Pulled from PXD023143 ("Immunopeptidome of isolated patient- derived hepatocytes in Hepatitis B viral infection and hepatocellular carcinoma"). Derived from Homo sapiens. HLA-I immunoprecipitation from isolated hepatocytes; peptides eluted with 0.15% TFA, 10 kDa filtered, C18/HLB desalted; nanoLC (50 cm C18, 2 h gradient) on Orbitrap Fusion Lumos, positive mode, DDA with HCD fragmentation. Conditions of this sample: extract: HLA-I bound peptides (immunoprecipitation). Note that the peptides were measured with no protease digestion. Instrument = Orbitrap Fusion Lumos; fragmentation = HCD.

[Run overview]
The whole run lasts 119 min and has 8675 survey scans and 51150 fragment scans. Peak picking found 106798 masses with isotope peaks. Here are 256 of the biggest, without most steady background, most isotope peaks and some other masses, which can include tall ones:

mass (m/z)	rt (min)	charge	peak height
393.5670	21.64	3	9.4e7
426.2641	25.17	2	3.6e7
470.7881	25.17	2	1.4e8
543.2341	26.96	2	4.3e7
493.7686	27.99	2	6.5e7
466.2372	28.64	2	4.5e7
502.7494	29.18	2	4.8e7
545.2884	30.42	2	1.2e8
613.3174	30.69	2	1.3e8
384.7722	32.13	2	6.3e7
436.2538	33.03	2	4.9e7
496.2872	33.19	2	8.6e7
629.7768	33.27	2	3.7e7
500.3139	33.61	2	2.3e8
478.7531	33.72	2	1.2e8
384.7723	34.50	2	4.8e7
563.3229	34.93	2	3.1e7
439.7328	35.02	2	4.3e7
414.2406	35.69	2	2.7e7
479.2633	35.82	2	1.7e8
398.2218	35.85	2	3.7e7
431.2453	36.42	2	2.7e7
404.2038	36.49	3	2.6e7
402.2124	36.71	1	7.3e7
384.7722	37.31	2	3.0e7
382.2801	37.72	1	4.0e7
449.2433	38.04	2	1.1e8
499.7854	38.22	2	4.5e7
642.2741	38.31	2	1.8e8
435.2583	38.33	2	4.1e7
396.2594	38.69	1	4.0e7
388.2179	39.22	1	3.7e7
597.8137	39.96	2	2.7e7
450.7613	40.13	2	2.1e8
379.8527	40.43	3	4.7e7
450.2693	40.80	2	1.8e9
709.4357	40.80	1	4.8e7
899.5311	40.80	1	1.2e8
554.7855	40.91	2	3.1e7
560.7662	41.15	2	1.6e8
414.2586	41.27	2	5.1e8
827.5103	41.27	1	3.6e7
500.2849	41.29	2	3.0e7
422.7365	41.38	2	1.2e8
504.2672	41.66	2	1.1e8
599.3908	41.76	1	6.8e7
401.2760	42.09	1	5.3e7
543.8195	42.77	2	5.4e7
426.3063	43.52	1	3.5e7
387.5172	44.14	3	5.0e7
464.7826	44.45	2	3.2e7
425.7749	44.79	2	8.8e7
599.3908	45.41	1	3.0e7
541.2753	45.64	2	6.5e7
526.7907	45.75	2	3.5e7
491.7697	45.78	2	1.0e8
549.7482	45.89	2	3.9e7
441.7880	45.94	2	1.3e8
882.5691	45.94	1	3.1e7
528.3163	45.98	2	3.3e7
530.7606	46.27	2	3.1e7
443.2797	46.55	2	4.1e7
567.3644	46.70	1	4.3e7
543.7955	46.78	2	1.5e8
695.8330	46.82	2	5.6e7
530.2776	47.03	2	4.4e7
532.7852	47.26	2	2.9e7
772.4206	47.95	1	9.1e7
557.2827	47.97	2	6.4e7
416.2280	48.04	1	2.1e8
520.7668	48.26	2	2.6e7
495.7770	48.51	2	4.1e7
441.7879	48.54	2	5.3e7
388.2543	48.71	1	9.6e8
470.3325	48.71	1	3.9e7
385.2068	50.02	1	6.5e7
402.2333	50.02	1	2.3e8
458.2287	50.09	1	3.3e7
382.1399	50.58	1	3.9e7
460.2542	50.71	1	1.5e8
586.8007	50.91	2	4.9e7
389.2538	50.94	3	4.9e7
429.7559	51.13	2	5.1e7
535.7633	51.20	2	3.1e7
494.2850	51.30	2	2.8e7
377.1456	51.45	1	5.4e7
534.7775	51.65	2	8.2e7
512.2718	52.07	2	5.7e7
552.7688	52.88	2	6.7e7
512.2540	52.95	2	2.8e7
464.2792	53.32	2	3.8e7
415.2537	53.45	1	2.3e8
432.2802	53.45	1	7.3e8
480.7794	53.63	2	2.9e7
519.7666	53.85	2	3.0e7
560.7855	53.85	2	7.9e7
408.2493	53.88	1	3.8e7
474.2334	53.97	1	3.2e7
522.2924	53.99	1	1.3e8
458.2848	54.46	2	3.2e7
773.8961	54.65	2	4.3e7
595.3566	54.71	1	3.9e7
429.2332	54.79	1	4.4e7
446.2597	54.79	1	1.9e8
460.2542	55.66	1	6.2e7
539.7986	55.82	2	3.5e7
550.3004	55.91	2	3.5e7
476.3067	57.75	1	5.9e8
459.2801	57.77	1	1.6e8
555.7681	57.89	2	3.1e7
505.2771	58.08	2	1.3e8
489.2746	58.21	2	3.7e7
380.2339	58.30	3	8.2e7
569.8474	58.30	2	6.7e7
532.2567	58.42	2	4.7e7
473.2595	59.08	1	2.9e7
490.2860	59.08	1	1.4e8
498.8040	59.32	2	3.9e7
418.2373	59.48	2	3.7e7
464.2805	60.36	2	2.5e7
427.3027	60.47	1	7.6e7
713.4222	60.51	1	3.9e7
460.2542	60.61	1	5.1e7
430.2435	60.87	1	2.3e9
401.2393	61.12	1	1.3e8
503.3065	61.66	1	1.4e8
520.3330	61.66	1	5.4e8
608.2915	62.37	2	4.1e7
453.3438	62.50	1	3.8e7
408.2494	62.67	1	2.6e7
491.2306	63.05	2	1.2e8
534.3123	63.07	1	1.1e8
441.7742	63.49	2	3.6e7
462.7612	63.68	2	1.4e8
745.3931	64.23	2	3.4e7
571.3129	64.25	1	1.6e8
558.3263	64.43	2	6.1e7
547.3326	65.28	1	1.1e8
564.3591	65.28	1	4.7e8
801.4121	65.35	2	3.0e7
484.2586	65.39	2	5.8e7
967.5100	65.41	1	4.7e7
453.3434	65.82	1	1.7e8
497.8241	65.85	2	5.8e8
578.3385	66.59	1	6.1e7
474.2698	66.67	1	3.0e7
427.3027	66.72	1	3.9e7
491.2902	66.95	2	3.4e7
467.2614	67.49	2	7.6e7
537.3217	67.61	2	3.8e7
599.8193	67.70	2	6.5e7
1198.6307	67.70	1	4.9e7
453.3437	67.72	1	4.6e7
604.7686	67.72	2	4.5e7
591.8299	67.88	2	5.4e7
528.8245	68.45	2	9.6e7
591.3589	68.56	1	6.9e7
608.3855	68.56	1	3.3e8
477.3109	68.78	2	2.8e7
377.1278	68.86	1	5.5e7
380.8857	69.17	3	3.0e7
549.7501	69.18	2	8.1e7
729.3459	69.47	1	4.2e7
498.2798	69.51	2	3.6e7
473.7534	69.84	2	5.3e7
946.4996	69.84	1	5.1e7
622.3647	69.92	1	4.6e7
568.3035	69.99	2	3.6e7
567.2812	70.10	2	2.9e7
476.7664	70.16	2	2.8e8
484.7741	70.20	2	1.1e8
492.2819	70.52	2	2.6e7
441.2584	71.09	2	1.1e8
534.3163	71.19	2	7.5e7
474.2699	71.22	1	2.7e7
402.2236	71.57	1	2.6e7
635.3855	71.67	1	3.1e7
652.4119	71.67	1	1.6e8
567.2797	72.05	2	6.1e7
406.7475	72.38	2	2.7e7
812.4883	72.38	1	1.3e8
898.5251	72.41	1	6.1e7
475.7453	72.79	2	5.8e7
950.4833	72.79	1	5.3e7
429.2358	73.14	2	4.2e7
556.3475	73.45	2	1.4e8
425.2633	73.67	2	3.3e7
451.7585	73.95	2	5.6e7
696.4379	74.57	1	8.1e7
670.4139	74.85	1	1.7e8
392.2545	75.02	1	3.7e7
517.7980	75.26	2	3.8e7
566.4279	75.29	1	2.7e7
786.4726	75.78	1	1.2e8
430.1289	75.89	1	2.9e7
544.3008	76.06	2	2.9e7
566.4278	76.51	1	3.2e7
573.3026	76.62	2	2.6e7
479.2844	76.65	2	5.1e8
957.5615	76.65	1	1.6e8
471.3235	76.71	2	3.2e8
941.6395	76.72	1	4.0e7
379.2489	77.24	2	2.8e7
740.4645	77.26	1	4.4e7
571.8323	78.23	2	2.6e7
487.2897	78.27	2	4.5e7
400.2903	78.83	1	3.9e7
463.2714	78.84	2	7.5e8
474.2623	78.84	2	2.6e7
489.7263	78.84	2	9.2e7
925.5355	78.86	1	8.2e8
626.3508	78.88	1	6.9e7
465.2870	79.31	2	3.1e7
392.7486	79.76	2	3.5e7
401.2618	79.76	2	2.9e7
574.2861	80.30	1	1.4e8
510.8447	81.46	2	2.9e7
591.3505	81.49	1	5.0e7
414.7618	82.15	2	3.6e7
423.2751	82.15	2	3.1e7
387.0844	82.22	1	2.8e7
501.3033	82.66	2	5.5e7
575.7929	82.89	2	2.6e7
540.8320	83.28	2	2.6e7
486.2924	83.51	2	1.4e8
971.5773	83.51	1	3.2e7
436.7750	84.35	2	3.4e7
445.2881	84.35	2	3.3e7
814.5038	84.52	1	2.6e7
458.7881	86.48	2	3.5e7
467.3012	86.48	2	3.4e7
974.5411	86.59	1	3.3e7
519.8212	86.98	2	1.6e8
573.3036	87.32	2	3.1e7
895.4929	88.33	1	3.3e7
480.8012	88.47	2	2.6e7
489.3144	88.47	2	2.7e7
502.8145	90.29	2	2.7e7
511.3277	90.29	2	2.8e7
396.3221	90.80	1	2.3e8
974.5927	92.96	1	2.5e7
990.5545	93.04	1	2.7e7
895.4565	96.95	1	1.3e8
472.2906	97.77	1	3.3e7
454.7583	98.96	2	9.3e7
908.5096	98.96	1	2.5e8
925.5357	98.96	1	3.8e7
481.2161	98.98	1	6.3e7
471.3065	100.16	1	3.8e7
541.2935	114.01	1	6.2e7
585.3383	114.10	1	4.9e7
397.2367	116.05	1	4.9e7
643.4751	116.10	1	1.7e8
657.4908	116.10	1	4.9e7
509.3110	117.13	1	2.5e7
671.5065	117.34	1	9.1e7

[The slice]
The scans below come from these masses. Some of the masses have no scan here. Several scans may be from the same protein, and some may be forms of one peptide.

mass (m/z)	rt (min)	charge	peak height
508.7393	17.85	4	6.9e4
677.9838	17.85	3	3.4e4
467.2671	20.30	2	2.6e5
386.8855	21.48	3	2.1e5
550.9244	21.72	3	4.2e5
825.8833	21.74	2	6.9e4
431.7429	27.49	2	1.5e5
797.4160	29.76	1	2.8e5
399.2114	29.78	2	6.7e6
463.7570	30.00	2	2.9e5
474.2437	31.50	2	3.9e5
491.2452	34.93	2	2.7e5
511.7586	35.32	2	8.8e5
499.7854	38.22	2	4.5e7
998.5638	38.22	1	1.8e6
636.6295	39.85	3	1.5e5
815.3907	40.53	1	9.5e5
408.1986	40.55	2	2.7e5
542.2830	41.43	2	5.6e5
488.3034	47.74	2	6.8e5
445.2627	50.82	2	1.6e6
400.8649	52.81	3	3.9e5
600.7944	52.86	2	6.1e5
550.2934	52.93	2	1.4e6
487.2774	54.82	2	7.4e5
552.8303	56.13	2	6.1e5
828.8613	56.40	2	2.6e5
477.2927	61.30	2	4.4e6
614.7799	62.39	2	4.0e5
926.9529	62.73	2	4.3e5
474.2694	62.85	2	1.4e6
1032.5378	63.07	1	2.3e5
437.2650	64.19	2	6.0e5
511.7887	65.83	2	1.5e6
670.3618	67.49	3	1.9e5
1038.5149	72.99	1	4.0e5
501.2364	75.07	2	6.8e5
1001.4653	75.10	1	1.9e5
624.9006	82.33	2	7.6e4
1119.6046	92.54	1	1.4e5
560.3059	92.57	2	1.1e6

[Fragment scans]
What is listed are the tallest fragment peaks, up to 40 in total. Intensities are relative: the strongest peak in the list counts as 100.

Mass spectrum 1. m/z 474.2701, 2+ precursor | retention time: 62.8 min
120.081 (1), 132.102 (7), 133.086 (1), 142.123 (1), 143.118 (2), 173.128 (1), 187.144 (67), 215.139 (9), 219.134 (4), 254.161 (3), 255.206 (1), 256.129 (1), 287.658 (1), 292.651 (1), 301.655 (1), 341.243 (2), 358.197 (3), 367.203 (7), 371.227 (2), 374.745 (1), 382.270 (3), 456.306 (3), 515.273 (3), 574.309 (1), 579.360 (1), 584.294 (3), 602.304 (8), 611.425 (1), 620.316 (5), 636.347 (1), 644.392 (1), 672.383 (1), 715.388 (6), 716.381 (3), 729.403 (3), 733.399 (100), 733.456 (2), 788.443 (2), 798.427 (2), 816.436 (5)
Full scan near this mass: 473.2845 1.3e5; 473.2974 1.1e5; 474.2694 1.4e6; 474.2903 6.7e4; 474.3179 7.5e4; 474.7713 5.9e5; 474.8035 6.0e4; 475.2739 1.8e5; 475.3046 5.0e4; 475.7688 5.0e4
Assigned peaks: y1 (132.10); y2 (219.13); y6 (636.35); y7 (733.40); y7²⁺ (367.20); b2 (215.14); b6 (672.38); b7 (729.40); b8 (816.44); y7-H2O (715.39); y7-H2O²⁺ (358.20); b8-H2O (798.43); a2 (187.14); a6 (644.39); a8 (788.44); PR internal (254.16); PRGFG internal (515.27); PRGFGS internal (602.30); immonium F (120.08)
Putative peptide: TLPRGFGSL, 99%

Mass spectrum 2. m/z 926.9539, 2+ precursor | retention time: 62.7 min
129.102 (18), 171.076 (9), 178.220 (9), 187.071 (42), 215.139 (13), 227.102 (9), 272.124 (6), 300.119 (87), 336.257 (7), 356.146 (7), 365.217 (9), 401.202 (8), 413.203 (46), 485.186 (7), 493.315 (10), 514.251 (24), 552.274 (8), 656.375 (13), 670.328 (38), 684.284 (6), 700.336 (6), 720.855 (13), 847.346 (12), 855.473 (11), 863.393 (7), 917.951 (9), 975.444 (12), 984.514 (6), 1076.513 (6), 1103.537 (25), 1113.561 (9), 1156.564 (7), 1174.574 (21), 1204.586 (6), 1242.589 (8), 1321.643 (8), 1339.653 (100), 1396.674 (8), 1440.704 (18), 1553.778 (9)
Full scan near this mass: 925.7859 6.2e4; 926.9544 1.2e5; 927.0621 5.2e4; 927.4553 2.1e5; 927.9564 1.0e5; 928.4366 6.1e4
Assigned peaks: y3 (365.22); y4 (493.32); y5 (656.38); y7 (855.47); y8 (984.51); y9 (1113.56); y10 (1242.59); y11 (1339.65); y11²⁺ (670.33); y12 (1440.70); y12²⁺ (720.86); y13 (1553.78); b2 (171.08); b3 (300.12); b4 (413.20); b5 (514.25); y11-H2O (1321.64); a3 (272.12); p-H2O²⁺ (917.95); GE internal (187.07); LT internal (215.14); PE internal (227.10); PEE internal (356.15); GELT internal (401.20); PEEE internal (485.19); PEEEAQ internal (684.28)
Putative peptide: [Acetyl]-AGELTPEEEAQYKKAF, 99%

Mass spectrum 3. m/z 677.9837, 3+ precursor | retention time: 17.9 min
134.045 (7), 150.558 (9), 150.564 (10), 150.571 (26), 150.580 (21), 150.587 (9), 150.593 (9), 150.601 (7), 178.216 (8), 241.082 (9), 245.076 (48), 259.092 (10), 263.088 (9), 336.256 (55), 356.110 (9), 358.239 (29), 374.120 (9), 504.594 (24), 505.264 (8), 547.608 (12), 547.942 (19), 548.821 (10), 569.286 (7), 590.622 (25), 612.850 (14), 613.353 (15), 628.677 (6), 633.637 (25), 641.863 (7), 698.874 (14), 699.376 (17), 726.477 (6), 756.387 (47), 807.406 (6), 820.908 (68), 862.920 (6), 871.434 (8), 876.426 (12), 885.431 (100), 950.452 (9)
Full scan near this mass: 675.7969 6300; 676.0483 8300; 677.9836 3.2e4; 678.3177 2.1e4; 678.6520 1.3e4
Assigned peaks: y1 (134.05); y2 (263.09); b6 (726.48); b11²⁺ (548.82); b13²⁺ (612.85); b15²⁺ (698.87); b16²⁺ (756.39); b17²⁺ (820.91); b18²⁺ (885.43); y2-H2O (245.08); y3-H2O (374.12); b18-H2O²⁺ (876.43); EE-H2O internal (241.08); EE internal (259.09); b13²⁺ isotope (613.35); b15²⁺ isotope (699.38)
Putative peptide: RKNAKKGQGGAGAGDDEEED, 90%

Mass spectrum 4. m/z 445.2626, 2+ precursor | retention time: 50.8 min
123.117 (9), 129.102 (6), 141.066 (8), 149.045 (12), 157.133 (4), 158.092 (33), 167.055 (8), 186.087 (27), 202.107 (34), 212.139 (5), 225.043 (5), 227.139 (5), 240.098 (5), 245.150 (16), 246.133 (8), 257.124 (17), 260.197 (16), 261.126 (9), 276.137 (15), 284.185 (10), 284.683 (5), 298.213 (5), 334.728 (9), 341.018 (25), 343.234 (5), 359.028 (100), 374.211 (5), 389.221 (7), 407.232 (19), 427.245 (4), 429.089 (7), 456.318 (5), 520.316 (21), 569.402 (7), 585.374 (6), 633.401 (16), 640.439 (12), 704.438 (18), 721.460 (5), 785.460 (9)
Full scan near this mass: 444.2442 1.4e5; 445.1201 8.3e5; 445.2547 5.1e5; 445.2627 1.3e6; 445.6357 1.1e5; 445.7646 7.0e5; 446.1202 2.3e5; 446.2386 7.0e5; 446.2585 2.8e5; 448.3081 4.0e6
Assigned peaks: y2 (260.20); y3 (407.23); y4 (520.32); y5 (633.40); y6 (704.44); b2 (186.09); b3 (257.12); y3-CH4SO (343.23); y3-H2O (389.22); y4-CH4SO (456.32); y5-CH4SO (569.40); y6-CH4SO (640.44); b3-NH3 (240.10); a2 (158.09); AII internal (298.21); IIM[Oxidation] internal (374.21)
Putative peptide: NAAIIM[Oxidation]KI, 99%

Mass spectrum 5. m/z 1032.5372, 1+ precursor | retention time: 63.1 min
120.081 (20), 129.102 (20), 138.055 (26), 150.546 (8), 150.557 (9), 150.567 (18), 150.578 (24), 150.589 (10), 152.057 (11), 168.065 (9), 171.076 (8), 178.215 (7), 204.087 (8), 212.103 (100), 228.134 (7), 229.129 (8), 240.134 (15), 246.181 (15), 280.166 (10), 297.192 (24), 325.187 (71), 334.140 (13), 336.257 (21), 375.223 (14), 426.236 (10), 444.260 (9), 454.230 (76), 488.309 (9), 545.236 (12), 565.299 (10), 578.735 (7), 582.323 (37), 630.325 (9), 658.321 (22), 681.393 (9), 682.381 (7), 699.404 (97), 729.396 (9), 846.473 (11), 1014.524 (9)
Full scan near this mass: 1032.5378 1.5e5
Assigned peaks: y2 (246.18); y3 (375.22); y4 (488.31); y6 (699.40); y7 (846.47); b3 (334.14); b5 (545.24); b6 (658.32); y6-H2O (681.39); y6-NH3 (682.38); a6 (630.33); p-H2O (1014.52); PNI internal (325.19); PNIE internal (454.23); PNIEK internal (582.32); immonium F (120.08)
Putative peptide: DAFPNIEKV, 90%

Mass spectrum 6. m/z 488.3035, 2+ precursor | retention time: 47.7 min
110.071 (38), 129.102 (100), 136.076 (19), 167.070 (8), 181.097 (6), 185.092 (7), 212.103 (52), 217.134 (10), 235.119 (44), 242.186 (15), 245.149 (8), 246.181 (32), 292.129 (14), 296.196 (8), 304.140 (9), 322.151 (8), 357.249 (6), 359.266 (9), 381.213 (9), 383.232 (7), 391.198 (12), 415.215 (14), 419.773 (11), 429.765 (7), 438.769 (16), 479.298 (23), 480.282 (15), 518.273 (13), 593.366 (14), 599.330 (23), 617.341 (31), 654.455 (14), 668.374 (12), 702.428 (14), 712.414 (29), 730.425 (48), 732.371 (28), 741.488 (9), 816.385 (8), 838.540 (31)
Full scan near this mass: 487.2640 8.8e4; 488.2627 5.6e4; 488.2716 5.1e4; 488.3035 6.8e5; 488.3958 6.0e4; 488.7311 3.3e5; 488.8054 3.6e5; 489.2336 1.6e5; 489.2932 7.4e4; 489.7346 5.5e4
Assigned peaks: y2 (246.18); y3 (359.27); y6 (654.46); y7 (741.49); y8 (838.54); y8²⁺ (419.77); b2 (235.12); b3 (322.15); b5 (518.27); b6 (617.34); b7 (730.43); b8²⁺ (429.77); b3-H2O (304.14); b6-H2O (599.33); b7-H2O (712.41); a7 (702.43); p-H2O²⁺ (479.30); PS internal (185.09); LK internal (242.19); PVV internal (296.20); PSPV internal (381.21); SPVV internal (383.23); PSPVV internal (480.28); PSPVVL internal (593.37); immonium H (110.07)
Putative peptide: HPSPVVLKV, 99%

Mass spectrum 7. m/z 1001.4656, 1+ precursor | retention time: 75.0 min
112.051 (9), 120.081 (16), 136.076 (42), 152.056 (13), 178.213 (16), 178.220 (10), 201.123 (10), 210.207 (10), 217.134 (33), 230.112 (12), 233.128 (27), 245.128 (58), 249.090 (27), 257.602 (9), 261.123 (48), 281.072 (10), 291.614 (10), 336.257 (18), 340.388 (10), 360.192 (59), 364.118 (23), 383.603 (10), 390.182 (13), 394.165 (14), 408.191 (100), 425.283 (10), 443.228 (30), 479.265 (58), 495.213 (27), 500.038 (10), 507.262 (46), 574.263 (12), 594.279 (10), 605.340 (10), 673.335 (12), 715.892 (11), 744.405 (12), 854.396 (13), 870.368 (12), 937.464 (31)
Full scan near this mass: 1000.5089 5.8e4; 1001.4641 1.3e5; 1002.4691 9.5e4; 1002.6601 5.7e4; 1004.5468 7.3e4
Assigned peaks: y3 (394.17); y4 (495.21); y5 (594.28); y7 (854.40); b2 (245.13); b3 (408.19); b4 (507.26); b7 (870.37); a2 (217.13); a4 (479.27); p-CH4SO (937.46); VT internal (201.12); PY-CO internal (233.13); TM[Oxidation] internal (249.09); PY internal (261.12); PYV internal (360.19); TM[Oxidation]D internal (364.12); immonium F (120.08); immonium Y (136.08)
Putative peptide: FPYVTM[Oxidation]DI, 99%

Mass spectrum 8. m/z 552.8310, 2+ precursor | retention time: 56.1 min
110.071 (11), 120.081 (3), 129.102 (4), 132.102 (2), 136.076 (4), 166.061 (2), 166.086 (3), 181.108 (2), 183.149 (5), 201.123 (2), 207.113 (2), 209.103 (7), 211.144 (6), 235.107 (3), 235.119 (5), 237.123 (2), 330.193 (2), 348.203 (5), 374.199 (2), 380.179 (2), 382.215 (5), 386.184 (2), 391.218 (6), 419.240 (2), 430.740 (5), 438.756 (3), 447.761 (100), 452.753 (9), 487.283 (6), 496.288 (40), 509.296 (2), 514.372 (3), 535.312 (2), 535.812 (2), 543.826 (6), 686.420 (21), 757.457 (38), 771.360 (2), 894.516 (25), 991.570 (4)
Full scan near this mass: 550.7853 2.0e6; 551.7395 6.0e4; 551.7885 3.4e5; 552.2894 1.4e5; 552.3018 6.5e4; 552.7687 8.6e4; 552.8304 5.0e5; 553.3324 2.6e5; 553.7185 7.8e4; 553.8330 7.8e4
Assigned peaks: y1 (132.10); y4 (514.37); y6 (686.42); y7 (757.46); y8 (894.52); y8²⁺ (447.76); y9 (991.57); y9²⁺ (496.29); b2 (211.14); b3 (348.20); b4 (419.24); b7²⁺ (374.20); b8²⁺ (430.74); b9²⁺ (487.28); y8-H2O²⁺ (438.76); b3-H2O (330.19); a2 (183.15); p-H2O²⁺ (543.83); HA-CO internal (181.11); HA internal (209.10); PH internal (235.12); immonium H (110.07)
Putative peptide: LPHAGDRILI, 99%

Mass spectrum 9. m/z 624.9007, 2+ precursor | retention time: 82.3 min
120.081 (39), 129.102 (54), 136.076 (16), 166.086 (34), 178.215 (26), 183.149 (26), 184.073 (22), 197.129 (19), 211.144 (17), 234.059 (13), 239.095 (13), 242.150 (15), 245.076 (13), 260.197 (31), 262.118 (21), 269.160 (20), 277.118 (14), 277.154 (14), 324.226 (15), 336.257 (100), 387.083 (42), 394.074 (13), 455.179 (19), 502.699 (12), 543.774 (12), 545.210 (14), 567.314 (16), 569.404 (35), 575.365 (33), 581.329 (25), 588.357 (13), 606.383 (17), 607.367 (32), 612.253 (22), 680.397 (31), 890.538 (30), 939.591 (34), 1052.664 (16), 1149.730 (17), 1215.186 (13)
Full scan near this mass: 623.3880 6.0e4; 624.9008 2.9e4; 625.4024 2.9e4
Assigned peaks: y2 (260.20); y5 (569.40); y8 (939.59); y9 (1052.66); y10 (1149.73); y10²⁺ (575.37); b2 (197.13); b5 (567.31); b6 (680.40); b8 (890.54); IPL internal (324.23); PIEQI internal (581.33)
Putative peptide: VPIEQIPLVKL, 99%

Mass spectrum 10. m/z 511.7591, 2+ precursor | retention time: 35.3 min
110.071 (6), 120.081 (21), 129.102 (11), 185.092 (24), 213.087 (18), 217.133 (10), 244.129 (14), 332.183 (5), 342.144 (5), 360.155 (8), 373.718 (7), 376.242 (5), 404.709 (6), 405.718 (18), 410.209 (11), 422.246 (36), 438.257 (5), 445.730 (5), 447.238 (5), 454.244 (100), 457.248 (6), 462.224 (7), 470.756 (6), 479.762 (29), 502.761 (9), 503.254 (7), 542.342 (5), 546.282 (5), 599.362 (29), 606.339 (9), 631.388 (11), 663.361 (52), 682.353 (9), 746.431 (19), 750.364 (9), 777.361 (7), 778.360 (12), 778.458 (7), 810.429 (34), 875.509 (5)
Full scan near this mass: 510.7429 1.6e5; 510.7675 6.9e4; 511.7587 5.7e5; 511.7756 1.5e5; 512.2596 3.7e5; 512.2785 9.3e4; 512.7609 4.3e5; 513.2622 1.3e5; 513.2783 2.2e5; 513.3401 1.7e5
Assigned peaks: y5 (606.34); y6 (663.36); y6²⁺ (332.18); y7 (810.43); y7²⁺ (405.72); y8²⁺ (454.24); b2 (213.09); b3 (360.16); y5-CH4SO (542.34); y6-CH4SO (599.36); y7-CH4SO (746.43); y7-CH4SO²⁺ (373.72); y8-CH4SO²⁺ (422.25); y8-NH3²⁺ (445.73); b3-H2O (342.14); a2 (185.09); p-CH4SO²⁺ (479.76); immonium F (120.08)
Putative peptide: DPFGGM[Oxidation]RKV, 99%

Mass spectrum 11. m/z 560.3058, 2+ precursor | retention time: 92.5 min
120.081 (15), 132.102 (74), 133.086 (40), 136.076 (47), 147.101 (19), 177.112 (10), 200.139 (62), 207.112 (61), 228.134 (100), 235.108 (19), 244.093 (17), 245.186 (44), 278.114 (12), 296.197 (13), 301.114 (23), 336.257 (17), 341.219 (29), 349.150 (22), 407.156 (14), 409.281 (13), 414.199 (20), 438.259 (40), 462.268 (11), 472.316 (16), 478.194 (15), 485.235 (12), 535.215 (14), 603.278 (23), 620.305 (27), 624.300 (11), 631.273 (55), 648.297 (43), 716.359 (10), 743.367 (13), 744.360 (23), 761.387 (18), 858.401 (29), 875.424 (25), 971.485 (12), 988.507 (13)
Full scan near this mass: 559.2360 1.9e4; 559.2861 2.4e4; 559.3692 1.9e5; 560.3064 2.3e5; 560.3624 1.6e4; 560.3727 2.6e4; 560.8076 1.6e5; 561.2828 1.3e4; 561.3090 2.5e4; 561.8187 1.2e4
Assigned peaks: y1 (132.10); y2 (245.19); y4 (472.32); b2 (235.11); b3 (349.15); b4 (478.19); b5 (535.22); b6 (648.30); b7 (761.39); b8 (875.42); b9 (988.51); y3-H2O (341.22); b6-NH3 (631.27); b7-H2O (743.37); b7-NH3 (744.36); b8-NH3 (858.40); b9-NH3 (971.49); a2 (207.11); a6 (620.31); IN-CO internal (200.14); IN internal (228.13); NE internal (244.09); YN internal (278.11); NEG internal (301.11); YNE internal (407.16); NEGI internal (414.20); immonium Y (136.08)
Putative peptide: AYNEGIINLL, 99%

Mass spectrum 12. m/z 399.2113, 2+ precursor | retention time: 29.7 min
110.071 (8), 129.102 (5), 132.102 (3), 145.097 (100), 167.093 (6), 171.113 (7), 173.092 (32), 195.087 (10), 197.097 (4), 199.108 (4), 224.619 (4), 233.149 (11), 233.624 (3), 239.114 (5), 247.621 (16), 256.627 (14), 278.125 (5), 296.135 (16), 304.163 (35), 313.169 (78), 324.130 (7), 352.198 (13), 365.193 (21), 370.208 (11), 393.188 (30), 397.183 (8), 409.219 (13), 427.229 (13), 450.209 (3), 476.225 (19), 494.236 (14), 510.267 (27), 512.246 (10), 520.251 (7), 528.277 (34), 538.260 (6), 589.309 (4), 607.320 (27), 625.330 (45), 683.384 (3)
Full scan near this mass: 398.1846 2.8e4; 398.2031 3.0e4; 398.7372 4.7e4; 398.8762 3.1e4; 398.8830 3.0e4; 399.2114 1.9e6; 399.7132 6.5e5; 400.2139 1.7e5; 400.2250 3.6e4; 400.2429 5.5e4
Assigned peaks: y1 (132.10); y2 (233.15); y3 (370.21); y4 (427.23); y5 (528.28); y6 (625.33); y6²⁺ (313.17); b2 (173.09); y3-H2O (352.20); y4-H2O (409.22); y5-H2O (510.27); y6-H2O (607.32); y6-H2O²⁺ (304.16); a2 (145.10); GH-CO internal (167.09); PT-CO internal (171.11); GH internal (195.09); PT internal (199.11); HT internal (239.11); TGH-H2O internal (278.13); TGH internal (296.14); PTGH internal (393.19); TGHT internal (397.18); PTGHT internal (494.24); immonium H (110.07)
Putative peptide: TAPTGHTL, 98%

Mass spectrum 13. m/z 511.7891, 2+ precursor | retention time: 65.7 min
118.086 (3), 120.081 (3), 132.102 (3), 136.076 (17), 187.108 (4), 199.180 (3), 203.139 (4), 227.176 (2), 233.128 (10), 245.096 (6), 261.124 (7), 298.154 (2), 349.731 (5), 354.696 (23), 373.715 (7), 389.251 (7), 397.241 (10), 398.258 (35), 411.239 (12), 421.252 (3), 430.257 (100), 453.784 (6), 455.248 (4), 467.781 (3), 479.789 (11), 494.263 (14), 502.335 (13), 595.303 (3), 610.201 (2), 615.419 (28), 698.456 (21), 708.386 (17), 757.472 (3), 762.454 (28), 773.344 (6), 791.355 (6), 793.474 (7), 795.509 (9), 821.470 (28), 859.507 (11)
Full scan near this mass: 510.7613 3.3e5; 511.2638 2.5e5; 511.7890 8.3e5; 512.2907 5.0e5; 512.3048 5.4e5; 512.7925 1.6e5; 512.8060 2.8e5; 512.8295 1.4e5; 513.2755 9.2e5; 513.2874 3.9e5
Assigned peaks: y1 (132.10); y3 (389.25); y4 (502.34); y5 (615.42); y6 (762.45); y7 (859.51); y7²⁺ (430.26); b2 (261.12); y6-CH4SO (698.46); y7-CH4SO (795.51); y7-CH4SO²⁺ (398.26); y7-H2O²⁺ (421.25); a2 (233.13); p-CH4SO²⁺ (479.79); LI-CO internal (199.18); LI internal (227.18); PM[Oxidation] internal (245.10); immonium Y (136.08)
Putative peptide: YPM[Oxidation]LIRTI, 99%

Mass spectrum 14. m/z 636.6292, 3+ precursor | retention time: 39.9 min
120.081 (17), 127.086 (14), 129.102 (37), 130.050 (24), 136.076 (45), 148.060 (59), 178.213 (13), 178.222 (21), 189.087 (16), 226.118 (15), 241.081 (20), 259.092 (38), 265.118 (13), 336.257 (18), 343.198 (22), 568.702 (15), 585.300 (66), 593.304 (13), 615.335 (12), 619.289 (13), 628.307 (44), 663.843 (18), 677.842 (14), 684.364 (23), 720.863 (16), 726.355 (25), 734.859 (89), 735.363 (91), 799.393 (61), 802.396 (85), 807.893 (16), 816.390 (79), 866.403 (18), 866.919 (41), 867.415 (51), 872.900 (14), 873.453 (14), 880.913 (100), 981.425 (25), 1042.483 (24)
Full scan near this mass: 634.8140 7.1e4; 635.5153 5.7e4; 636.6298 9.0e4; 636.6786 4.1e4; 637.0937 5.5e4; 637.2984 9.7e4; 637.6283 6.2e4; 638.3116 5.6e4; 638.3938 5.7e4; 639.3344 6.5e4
Assigned peaks: y1 (148.06); y7 (866.40); y8 (981.43); b5 (585.30); b6 (684.36); b7 (799.39); b9 (1042.48); b11²⁺ (628.31); b12²⁺ (677.84); b13²⁺ (734.86); b14²⁺ (816.39); b15²⁺ (880.91); y1-H2O (130.05); y2-H2O (259.09); b2-NH3²⁺ (127.09); b13-NH3²⁺ (726.36); immonium Y (136.08); b13²⁺ isotope (735.36)
Putative peptide: IREADVDQDGRVNYEE, 99%

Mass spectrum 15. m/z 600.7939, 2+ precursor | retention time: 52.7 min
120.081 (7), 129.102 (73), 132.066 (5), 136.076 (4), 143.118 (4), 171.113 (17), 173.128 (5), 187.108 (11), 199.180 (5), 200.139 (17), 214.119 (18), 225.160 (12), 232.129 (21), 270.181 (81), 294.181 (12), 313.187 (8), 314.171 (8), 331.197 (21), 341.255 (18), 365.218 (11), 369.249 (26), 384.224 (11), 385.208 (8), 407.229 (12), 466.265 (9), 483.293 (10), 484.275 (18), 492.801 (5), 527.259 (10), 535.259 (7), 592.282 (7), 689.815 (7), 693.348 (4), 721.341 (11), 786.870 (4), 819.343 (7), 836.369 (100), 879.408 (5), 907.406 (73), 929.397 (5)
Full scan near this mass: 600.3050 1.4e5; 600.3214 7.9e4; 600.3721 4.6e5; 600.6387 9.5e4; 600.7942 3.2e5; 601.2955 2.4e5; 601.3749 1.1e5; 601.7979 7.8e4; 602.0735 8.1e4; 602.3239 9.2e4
Assigned peaks: y2 (294.18); y3 (365.22); b5 (535.26); b6 (721.34); b7 (836.37); b8 (907.41); b7-NH3 (819.34); a6 (693.35); a8 (879.41); p-NH3²⁺ (592.28); immonium F (120.08); immonium Y (136.08)
Putative peptide: RYSAGWDAKF, 90%

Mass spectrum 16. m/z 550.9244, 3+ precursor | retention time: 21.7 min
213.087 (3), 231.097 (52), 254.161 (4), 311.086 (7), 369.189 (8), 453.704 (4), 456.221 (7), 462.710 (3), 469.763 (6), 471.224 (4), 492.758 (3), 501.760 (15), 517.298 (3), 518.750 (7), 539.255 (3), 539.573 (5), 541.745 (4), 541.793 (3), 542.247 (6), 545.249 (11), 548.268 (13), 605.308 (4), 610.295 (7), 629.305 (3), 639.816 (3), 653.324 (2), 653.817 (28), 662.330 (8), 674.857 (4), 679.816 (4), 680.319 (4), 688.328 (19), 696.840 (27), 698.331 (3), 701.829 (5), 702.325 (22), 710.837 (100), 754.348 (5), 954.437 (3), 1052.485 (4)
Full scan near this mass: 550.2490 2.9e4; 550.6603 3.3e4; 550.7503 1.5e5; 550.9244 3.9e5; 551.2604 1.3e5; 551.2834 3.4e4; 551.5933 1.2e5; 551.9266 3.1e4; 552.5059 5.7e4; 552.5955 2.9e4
Assigned peaks: y2 (231.10); y9 (954.44); b2 (254.16); b3 (369.19); b4 (456.22); b6 (610.30); b8 (754.35); b11²⁺ (548.27); b13²⁺ (653.82); b14²⁺ (710.84); y2-H2O (213.09); b14-H2O²⁺ (701.83); b14-NH3²⁺ (702.33); p-NH3³⁺ (545.25)
Putative peptide: RPDSPGSGNARPNNPD, 99%

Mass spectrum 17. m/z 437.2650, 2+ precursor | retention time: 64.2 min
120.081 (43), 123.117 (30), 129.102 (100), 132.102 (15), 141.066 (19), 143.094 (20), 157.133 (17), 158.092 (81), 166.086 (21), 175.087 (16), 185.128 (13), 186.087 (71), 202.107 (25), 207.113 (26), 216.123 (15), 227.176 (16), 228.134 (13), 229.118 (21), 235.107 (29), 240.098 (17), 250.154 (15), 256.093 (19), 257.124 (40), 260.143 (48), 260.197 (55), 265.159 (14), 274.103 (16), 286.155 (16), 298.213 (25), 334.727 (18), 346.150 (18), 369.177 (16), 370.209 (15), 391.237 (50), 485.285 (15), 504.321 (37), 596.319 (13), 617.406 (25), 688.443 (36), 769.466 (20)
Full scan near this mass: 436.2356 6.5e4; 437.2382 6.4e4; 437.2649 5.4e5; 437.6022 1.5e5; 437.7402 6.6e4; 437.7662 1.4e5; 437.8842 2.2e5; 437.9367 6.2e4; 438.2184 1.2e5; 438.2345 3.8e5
Relative to scan 4, this peptide measures about 16.00 Da lighter. The peaks in common include scan 4's b2, b3 and y2. Shifted by that mass: scan 4's y3 to 391.24, y4 to 504.32, y5 to 617.41, y6 to 688.44.
Assigned peaks: y1 (132.10); y2 (260.20); y3 (391.24); y4 (504.32); y5 (617.41); y6 (688.44); b2 (186.09); b3 (257.12); b4 (370.21); b3-NH3 (240.10); b6-H2O (596.32); a2 (158.09); AI-CO internal (157.13); AI internal (185.13); II internal (227.18); MK internal (260.14); AII internal (298.21)
Putative peptide: NAAIIMKI, 99%

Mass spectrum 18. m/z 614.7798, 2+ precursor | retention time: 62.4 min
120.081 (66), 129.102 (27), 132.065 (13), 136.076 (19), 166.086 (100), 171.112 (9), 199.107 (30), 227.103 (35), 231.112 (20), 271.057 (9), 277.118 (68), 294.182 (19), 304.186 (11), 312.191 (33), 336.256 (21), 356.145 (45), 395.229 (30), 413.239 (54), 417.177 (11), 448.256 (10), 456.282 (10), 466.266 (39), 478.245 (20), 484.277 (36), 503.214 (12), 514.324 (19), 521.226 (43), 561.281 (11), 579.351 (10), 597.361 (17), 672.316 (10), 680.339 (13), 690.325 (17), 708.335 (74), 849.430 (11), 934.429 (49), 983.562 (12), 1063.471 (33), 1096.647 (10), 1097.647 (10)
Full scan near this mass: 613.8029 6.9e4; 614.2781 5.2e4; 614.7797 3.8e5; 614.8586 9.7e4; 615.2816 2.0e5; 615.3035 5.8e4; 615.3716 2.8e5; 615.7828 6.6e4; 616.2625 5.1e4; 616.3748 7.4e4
Assigned peaks: y1 (166.09); y4 (521.23); b3 (478.25); b5 (708.34); b7 (934.43); b8 (1063.47); y2-H2O (277.12); y4-H2O (503.21); b4-H2O (561.28); b5-H2O (690.33); a5 (680.34); EP-CO internal (199.11); EP internal (227.10); EPE internal (356.15); WTE internal (417.18); immonium F (120.08); immonium Y (136.08)
Putative peptide: KYWTEPEEF, 99%

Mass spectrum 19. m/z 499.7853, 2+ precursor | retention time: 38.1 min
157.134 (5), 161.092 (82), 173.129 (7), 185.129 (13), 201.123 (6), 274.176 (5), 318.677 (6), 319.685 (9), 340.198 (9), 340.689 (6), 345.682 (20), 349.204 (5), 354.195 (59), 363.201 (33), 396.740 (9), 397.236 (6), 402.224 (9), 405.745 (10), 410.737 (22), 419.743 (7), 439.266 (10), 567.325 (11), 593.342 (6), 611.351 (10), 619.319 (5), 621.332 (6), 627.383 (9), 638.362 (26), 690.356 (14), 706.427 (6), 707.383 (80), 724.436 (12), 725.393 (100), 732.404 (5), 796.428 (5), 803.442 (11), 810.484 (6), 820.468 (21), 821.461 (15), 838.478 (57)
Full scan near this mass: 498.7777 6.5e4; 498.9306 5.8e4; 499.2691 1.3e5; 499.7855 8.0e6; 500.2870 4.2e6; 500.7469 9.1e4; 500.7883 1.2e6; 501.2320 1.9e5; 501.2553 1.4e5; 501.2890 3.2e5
Assigned peaks: y2 (161.09); y3 (274.18); b3 (340.20); b4 (439.27); b5 (567.33); b6 (638.36); b6²⁺ (319.69); b7 (725.39); b7²⁺ (363.20); b8 (838.48); b8²⁺ (419.74); b6-NH3 (621.33); b7-H2O (707.38); b7-H2O²⁺ (354.20); b8-H2O (820.47); b8-H2O²⁺ (410.74); a8 (810.48); LA-CO internal (157.13); SL-CO internal (173.13); LA internal (185.13); SL internal (201.12); PKVQAS internal (611.35)
Putative peptide: NPKVQASLAA, 99%

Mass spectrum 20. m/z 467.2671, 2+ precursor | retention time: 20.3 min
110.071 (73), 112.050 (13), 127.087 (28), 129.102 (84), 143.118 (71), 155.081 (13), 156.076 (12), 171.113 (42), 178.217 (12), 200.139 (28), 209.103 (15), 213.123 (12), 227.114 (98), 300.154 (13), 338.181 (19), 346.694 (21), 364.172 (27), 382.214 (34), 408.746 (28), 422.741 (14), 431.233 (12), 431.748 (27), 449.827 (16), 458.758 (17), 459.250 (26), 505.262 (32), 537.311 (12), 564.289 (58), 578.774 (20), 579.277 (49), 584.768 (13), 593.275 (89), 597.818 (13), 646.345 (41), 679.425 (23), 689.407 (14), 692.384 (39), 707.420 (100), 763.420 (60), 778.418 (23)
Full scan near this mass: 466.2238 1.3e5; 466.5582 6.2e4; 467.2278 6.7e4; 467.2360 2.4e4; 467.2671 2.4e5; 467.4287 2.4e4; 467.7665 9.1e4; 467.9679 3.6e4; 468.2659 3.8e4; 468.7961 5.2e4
Assigned peaks: y2 (227.11); y3 (364.17); y5 (564.29); y6 (692.38); y6²⁺ (346.69); y7 (763.42); y7²⁺ (382.21); b2 (171.11); b7 (707.42); b8²⁺ (422.74); y2-H2O (209.10); y6-NH3²⁺ (338.18); b7-H2O (689.41); a2 (143.12); a7 (679.43); p-NH3²⁺ (458.76); AK internal (200.14); immonium H (110.07)
Putative peptide: GLAKSIHHA, 99%

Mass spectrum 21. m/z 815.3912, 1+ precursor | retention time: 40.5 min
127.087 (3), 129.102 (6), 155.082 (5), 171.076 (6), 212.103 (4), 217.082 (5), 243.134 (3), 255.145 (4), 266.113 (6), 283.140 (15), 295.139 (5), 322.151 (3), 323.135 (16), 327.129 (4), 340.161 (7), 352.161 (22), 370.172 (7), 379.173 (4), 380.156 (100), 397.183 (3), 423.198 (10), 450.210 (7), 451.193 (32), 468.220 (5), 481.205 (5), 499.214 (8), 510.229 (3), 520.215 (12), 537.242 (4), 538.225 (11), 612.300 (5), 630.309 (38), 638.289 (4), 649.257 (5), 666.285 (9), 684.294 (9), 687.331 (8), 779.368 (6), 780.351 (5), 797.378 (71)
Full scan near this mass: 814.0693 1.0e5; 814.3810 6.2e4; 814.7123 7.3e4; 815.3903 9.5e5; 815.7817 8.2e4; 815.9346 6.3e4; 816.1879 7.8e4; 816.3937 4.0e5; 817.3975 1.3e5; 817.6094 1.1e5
Assigned peaks: y7 (630.31); y8 (687.33); b3 (283.14); b4 (340.16); b5 (397.18); b6 (468.22); b8 (684.29); y2-H2O (243.13); y7-H2O (612.30); b4-H2O (322.15); b4-NH3 (323.14); b5-H2O (379.17); b5-NH3 (380.16); b6-H2O (450.21); b6-NH3 (451.19); b7-H2O (537.24); b7-NH3 (538.23); b8-H2O (666.29); a3 (255.15); p-H2O (797.38); GP-CO internal (127.09); GP internal (155.08); GPG internal (212.10); SE internal (217.08); PGGAS internal (370.17); PGGASE internal (499.21)
Putative peptide: QGPGGASEL, 99%

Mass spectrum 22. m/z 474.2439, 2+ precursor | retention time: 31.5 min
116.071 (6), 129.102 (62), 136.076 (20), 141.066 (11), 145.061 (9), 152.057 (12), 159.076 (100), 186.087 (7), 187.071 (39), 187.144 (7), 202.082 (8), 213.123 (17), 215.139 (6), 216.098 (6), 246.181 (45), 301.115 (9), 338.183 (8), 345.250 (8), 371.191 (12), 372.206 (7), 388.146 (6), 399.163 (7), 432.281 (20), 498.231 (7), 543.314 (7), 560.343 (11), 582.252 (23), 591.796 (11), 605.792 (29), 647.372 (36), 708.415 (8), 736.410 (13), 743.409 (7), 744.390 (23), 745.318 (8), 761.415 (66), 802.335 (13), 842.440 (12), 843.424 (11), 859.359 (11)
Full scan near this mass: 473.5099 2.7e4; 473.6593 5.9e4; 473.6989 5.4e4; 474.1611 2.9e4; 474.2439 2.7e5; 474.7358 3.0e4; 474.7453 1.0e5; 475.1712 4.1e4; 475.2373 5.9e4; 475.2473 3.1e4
Assigned peaks: y2 (246.18); y3 (345.25); y4 (432.28); y5 (560.34); y6 (647.37); y7 (761.42); b2 (187.07); b3 (301.12); b4 (388.15); y5-NH3 (543.31); y7-H2O (743.41); y7-NH3 (744.39); y7-H2O²⁺ (372.21); a2 (159.08); AN internal (186.09); NS internal (202.08); SQ internal (216.10)
Putative peptide: DANSQSVKV, 99%

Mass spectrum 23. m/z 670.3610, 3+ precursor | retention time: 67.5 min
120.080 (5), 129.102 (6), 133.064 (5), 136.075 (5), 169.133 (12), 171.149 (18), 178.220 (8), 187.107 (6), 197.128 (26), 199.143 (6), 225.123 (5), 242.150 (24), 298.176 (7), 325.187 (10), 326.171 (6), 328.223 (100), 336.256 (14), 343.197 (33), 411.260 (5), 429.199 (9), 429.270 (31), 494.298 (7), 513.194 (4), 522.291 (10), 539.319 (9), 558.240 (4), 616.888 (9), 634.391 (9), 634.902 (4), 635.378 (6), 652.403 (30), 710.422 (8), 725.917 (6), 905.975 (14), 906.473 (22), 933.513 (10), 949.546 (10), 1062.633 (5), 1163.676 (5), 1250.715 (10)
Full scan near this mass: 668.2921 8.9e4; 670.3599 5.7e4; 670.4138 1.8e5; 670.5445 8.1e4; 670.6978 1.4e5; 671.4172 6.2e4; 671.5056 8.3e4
Assigned peaks: -
Putative peptide: no peptide assigned

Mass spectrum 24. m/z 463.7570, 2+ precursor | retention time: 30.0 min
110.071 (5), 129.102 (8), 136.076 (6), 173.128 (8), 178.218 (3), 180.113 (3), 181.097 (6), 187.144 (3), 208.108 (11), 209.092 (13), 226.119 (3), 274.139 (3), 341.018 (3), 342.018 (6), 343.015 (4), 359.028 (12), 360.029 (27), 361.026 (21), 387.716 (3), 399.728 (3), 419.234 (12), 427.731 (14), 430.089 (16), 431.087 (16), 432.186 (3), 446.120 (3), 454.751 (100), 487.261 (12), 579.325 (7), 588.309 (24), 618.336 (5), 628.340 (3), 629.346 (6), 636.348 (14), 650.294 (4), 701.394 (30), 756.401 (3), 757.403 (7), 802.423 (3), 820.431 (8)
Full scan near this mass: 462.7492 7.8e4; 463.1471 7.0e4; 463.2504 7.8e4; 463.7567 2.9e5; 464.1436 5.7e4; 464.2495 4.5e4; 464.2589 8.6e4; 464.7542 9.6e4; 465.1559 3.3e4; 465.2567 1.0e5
Assigned peaks: y3 (274.14); y5 (487.26); y6 (588.31); y7 (701.39); y8²⁺ (399.73); b2 (226.12); b8²⁺ (419.23); b2-H2O (208.11); b2-NH3 (209.09); b5-NH3 (579.33); b6-NH3 (636.35); b8-NH3 (820.43); p-H2O²⁺ (454.75)
Putative peptide: QPLTRGPSA, 99%

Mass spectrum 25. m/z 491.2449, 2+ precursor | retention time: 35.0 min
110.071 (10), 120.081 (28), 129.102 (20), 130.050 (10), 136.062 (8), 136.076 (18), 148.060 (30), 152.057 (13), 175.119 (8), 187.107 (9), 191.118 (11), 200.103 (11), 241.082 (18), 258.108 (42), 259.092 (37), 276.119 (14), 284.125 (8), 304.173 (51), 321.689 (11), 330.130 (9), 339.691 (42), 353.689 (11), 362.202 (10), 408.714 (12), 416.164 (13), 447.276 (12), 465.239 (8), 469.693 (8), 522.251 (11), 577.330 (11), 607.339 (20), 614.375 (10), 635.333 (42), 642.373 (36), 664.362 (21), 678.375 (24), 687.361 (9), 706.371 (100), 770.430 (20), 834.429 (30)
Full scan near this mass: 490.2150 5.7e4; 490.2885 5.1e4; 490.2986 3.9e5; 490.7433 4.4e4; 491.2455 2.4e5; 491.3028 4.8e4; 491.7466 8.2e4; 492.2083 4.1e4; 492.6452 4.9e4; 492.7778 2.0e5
Assigned peaks: y1 (148.06); y2 (276.12); b4 (522.25); b5 (635.33); b6 (706.37); b6²⁺ (353.69); b7 (834.43); y1-H2O (130.05); y2-H2O (258.11); y2-NH3 (259.09); y3-NH3 (330.13); b6-CH4SO (642.37); b7-CH4SO (770.43); b7-H2O²⁺ (408.71); a2 (191.12); a5 (607.34); a6 (678.38); AQ internal (200.10); immonium F (120.08)
Putative peptide: FARM[Oxidation]LAQE, 90%

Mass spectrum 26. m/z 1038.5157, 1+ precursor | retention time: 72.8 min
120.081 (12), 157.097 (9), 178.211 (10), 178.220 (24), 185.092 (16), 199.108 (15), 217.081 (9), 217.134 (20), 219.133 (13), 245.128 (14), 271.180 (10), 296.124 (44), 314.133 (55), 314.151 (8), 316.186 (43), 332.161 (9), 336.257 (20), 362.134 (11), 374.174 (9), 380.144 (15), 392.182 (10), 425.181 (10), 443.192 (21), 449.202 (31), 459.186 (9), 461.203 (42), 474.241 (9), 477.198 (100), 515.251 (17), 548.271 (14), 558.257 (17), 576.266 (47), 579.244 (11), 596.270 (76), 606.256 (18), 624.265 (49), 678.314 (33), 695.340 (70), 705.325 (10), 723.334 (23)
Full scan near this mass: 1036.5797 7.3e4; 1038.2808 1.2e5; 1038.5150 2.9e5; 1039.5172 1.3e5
Assigned peaks: y2 (219.13); y3 (316.19); b2 (245.13); b3 (332.16); b4 (461.20); b5 (624.27); b6 (723.33); b4-H2O (443.19); b5-H2O (606.26); b6-H2O (705.33); a2 (217.13); a5 (596.27); a6 (695.34); PSE-H2O internal (296.12); PSE internal (314.13); SEY-H2O internal (362.13); EYV-H2O internal (374.17); SEY internal (380.14); EYV internal (392.18); PSEY internal (477.20); PSEYV internal (576.27); immonium F (120.08)
Putative peptide: FPSEYVPTV, 99%

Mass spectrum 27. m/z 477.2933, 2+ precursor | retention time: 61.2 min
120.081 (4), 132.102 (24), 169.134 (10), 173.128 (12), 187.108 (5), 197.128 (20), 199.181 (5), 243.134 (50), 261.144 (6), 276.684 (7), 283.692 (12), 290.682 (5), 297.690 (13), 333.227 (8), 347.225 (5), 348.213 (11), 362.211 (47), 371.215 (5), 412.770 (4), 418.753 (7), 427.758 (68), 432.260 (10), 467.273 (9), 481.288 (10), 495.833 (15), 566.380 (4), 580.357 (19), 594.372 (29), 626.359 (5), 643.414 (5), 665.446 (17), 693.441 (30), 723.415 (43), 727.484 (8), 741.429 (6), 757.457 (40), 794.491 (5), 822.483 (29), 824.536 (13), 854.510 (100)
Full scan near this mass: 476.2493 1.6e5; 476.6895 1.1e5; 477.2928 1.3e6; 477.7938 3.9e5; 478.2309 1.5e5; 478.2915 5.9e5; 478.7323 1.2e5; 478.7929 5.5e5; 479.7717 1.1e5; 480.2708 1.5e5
Assigned peaks: y1 (132.10); y2 (261.14); y5 (643.41); y6 (757.46); y7 (854.51); y7²⁺ (427.76); b2 (197.13); b4 (467.27); b5 (580.36); b5²⁺ (290.68); b6 (693.44); b6²⁺ (347.23); b7 (822.48); y2-H2O (243.13); y7-H2O²⁺ (418.75); a2 (169.13); a6 (665.45); a7 (794.49); PNRI internal (481.29); PNRII internal (594.37); PNRIIE internal (723.42)
Putative peptide: VPNRIIEI, 99%

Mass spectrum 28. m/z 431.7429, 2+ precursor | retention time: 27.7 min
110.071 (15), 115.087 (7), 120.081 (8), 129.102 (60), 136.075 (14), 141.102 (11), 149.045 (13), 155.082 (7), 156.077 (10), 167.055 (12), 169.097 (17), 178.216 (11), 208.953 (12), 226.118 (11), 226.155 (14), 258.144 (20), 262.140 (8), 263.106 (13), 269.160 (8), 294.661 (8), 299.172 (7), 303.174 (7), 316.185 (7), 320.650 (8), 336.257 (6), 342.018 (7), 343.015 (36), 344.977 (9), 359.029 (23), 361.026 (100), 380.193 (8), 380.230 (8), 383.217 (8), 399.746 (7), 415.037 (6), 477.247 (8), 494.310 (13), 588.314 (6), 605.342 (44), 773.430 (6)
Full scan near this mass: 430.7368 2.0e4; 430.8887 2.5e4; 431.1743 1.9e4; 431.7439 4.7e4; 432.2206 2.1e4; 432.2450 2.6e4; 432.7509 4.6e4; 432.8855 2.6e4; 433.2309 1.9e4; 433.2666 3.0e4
Assigned peaks: y3 (258.14); b2 (226.16); b4 (380.23); b6 (605.34); b6²⁺ (303.17); b8 (773.43); b6-NH3 (588.31); b6-NH3²⁺ (294.66)
Putative peptide: KPGPPQPAA, 99%

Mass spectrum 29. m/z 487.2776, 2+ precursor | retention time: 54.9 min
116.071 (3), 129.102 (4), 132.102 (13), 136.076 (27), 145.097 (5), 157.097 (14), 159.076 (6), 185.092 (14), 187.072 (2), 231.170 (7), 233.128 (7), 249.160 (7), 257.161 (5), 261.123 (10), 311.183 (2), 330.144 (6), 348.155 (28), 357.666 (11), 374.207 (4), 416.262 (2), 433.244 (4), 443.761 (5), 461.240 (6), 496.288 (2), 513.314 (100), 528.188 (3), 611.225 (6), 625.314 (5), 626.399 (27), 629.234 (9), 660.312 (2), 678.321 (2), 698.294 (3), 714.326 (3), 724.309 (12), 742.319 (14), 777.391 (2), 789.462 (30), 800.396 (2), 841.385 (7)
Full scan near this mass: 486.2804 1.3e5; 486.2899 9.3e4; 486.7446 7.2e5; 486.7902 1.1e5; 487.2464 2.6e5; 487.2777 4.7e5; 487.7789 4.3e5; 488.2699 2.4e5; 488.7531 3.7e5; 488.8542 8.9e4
Assigned peaks: y4 (416.26); y5 (513.31); y5²⁺ (257.16); y6 (626.40); y7 (789.46); y8²⁺ (443.76); b2 (185.09); b3 (348.16); b4 (461.24); y5-NH3 (496.29); b3-H2O (330.14); a2 (157.10); a4 (433.24); PY-CO internal (233.13); PY internal (261.12); PGR internal (311.18); PYL internal (374.21); immonium Y (136.08)
Putative peptide: SPYLPGRLA, 99%

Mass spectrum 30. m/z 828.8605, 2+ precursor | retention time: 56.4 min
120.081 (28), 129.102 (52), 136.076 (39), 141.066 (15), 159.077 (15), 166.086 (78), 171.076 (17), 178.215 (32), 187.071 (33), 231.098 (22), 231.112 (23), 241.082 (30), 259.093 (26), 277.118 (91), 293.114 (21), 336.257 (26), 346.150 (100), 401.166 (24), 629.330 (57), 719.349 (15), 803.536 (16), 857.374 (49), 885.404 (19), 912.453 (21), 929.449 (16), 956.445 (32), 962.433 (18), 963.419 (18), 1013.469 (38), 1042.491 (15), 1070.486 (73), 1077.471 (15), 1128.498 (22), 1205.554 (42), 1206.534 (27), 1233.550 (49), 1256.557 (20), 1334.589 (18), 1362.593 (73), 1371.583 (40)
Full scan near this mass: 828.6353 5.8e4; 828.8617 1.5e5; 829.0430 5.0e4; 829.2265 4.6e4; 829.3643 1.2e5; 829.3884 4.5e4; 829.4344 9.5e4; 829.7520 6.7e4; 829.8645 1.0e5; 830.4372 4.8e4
Assigned peaks: y1 (166.09); y8 (1013.47); y9 (1128.50); y10 (1256.56); y11 (1371.58); b2 (187.07); b4 (401.17); b8 (857.37); b9 (956.45); b10 (1070.49); b11 (1233.55); b12 (1362.59); y2-H2O (277.12); a2 (159.08); a10 (1042.49); a11 (1205.55); a12 (1334.59); EE-CO internal (231.10); EE-H2O internal (241.08); EE internal (259.09); YE internal (293.11); immonium F (120.08); immonium Y (136.08)
Putative peptide: ADVDQDGRVNYEEF, 99%

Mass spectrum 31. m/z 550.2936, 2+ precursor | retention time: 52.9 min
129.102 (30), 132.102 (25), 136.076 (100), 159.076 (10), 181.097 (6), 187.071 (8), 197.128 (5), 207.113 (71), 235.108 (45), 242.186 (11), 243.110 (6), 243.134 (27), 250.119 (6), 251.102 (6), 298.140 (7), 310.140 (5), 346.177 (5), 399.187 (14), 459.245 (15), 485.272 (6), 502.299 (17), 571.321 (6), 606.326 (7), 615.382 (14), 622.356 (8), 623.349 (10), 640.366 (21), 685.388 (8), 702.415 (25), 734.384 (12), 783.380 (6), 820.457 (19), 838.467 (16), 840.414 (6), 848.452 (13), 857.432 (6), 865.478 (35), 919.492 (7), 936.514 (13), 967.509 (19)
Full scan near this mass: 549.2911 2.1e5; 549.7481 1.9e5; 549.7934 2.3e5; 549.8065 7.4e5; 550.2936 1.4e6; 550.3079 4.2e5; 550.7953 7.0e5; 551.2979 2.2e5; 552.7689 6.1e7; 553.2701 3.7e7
Assigned peaks: y1 (132.10); y4 (502.30); y5 (615.38); y6 (702.42); y7 (865.48); y8 (936.51); b2 (235.11); y2-NH3 (243.13); y4-NH3 (485.27); y6-NH3 (685.39); y7-NH3 (848.45); y8-NH3 (919.49); a2 (207.11); LK internal (242.19); NQ internal (243.11); YS internal (251.10); immonium Y (136.08)
Putative peptide: YAYSLKNQI, 99%

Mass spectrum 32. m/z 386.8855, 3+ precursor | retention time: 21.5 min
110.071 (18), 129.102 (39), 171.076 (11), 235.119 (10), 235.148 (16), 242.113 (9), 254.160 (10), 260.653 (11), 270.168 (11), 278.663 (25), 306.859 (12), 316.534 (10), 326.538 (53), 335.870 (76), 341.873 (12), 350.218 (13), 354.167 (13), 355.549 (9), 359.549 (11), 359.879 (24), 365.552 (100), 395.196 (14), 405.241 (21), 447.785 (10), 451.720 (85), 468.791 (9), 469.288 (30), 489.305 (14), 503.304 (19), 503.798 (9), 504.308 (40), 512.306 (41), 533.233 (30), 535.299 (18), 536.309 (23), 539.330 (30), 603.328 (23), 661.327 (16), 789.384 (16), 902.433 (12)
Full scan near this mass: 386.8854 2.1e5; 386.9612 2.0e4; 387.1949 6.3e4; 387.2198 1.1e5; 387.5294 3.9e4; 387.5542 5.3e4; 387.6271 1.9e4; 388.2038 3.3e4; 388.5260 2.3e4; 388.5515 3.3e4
Assigned peaks: y5 (603.33); y9²⁺ (536.31); b4 (469.29); b4²⁺ (235.15); b5²⁺ (278.66); b7²⁺ (405.24); b9²⁺ (535.30); y5-CH4SO (539.33); y9-CH4SO²⁺ (504.31); p-CH4SO³⁺ (365.55)
Putative peptide: SPRKSPRLM[Oxidation]A, 99%

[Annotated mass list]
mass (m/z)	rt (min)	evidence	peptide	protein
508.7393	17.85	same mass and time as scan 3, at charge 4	RKNAKKGQGGAGAGDDEEED	RPS9
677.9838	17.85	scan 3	RKNAKKGQGGAGAGDDEEED	RPS9
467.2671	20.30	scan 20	GLAKSIHHA	RPS9
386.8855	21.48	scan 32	SPRKSPRLM[Oxidation]A	PHF3
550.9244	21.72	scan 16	RPDSPGSGNARPNNPD	FGA
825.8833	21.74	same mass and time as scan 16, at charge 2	RPDSPGSGNARPNNPD	FGA
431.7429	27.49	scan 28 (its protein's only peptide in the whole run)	KPGPPQPAA	POM121 (rests on one peptide)
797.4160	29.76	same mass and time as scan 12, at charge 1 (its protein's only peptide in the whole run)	TAPTGHTL	GET3 (rests on one peptide)
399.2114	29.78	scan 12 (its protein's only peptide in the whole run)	TAPTGHTL	GET3 (rests on one peptide)
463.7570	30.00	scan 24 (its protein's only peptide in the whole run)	QPLTRGPSA	SESN3 (rests on one peptide)
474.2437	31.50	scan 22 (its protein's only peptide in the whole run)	DANSQSVKV	TMEM67 (rests on one peptide)
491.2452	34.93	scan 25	FARM[Oxidation]LAQE	CALML5, a contaminant
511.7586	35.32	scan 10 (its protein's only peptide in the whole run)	DPFGGM[Oxidation]RKV	ARID1B (rests on one peptide)
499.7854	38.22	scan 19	NPKVQASLAA	BTF3
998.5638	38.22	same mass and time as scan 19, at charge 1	NPKVQASLAA	BTF3
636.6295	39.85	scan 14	IREADVDQDGRVNYEE	CALML5, a contaminant
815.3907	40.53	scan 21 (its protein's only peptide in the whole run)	QGPGGASEL	MAML1 (rests on one peptide)
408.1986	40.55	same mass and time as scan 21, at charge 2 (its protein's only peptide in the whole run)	QGPGGASEL	MAML1 (rests on one peptide)
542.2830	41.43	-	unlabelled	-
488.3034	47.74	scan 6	HPSPVVLKV	MFN2
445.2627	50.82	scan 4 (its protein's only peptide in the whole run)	NAAIIM[Oxidation]KI	GMFB (rests on one peptide)
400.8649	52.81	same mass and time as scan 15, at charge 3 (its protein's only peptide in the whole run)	RYSAGWDAKF	HSD17B6 (rests on one peptide)
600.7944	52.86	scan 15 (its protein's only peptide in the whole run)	RYSAGWDAKF	HSD17B6 (rests on one peptide)
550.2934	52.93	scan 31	YAYSLKNQI	HSPA5
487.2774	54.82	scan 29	SPYLPGRLA	PEX7
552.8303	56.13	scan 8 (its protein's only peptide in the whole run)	LPHAGDRILI	WDTC1 (rests on one peptide)
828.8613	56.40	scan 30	ADVDQDGRVNYEEF	CALML5, a contaminant
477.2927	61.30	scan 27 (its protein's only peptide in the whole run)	VPNRIIEI	MNDA (rests on one peptide)
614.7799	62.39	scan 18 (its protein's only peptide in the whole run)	KYWTEPEEF	CYP3A5 (rests on one peptide)
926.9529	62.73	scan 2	[Acetyl]-AGELTPEEEAQYKKAF	CALML5, a contaminant
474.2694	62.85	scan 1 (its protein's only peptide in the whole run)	TLPRGFGSL	RSU1 (rests on one peptide)
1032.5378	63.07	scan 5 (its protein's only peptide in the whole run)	DAFPNIEKV	ABHD17A (rests on one peptide)
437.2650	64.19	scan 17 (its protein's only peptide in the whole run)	NAAIIMKI	GMFB (rests on one peptide)
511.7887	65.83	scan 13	YPM[Oxidation]LIRTI	DNAJC13
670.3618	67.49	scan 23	unlabelled	-
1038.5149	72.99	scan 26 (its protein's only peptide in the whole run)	FPSEYVPTV	CDC42 (rests on one peptide)
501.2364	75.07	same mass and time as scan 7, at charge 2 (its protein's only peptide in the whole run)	FPYVTM[Oxidation]DI	SEC63 (rests on one peptide)
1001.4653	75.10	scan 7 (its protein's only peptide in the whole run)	FPYVTM[Oxidation]DI	SEC63 (rests on one peptide)
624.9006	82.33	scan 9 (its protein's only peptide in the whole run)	VPIEQIPLVKL	DTWD1 (rests on one peptide)
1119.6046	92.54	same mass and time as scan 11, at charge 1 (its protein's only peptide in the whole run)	AYNEGIINLL	PICALM (rests on one peptide)
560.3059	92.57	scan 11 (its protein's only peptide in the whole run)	AYNEGIINLL	PICALM (rests on one peptide)

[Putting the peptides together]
- Scans 2, 14, 25 and 30: 4 peptides of Calmodulin-like protein 5 (CALML5, Q9NZT1), a common contaminant. These scans cover residues 2-17 and 123-146 of its 146 residues.
- Scans 3 and 20: 2 peptides of Small ribosomal subunit protein uS4 (RPS9, P46781). These scans cover residues 118-126 and 175-194 of its 194 residues.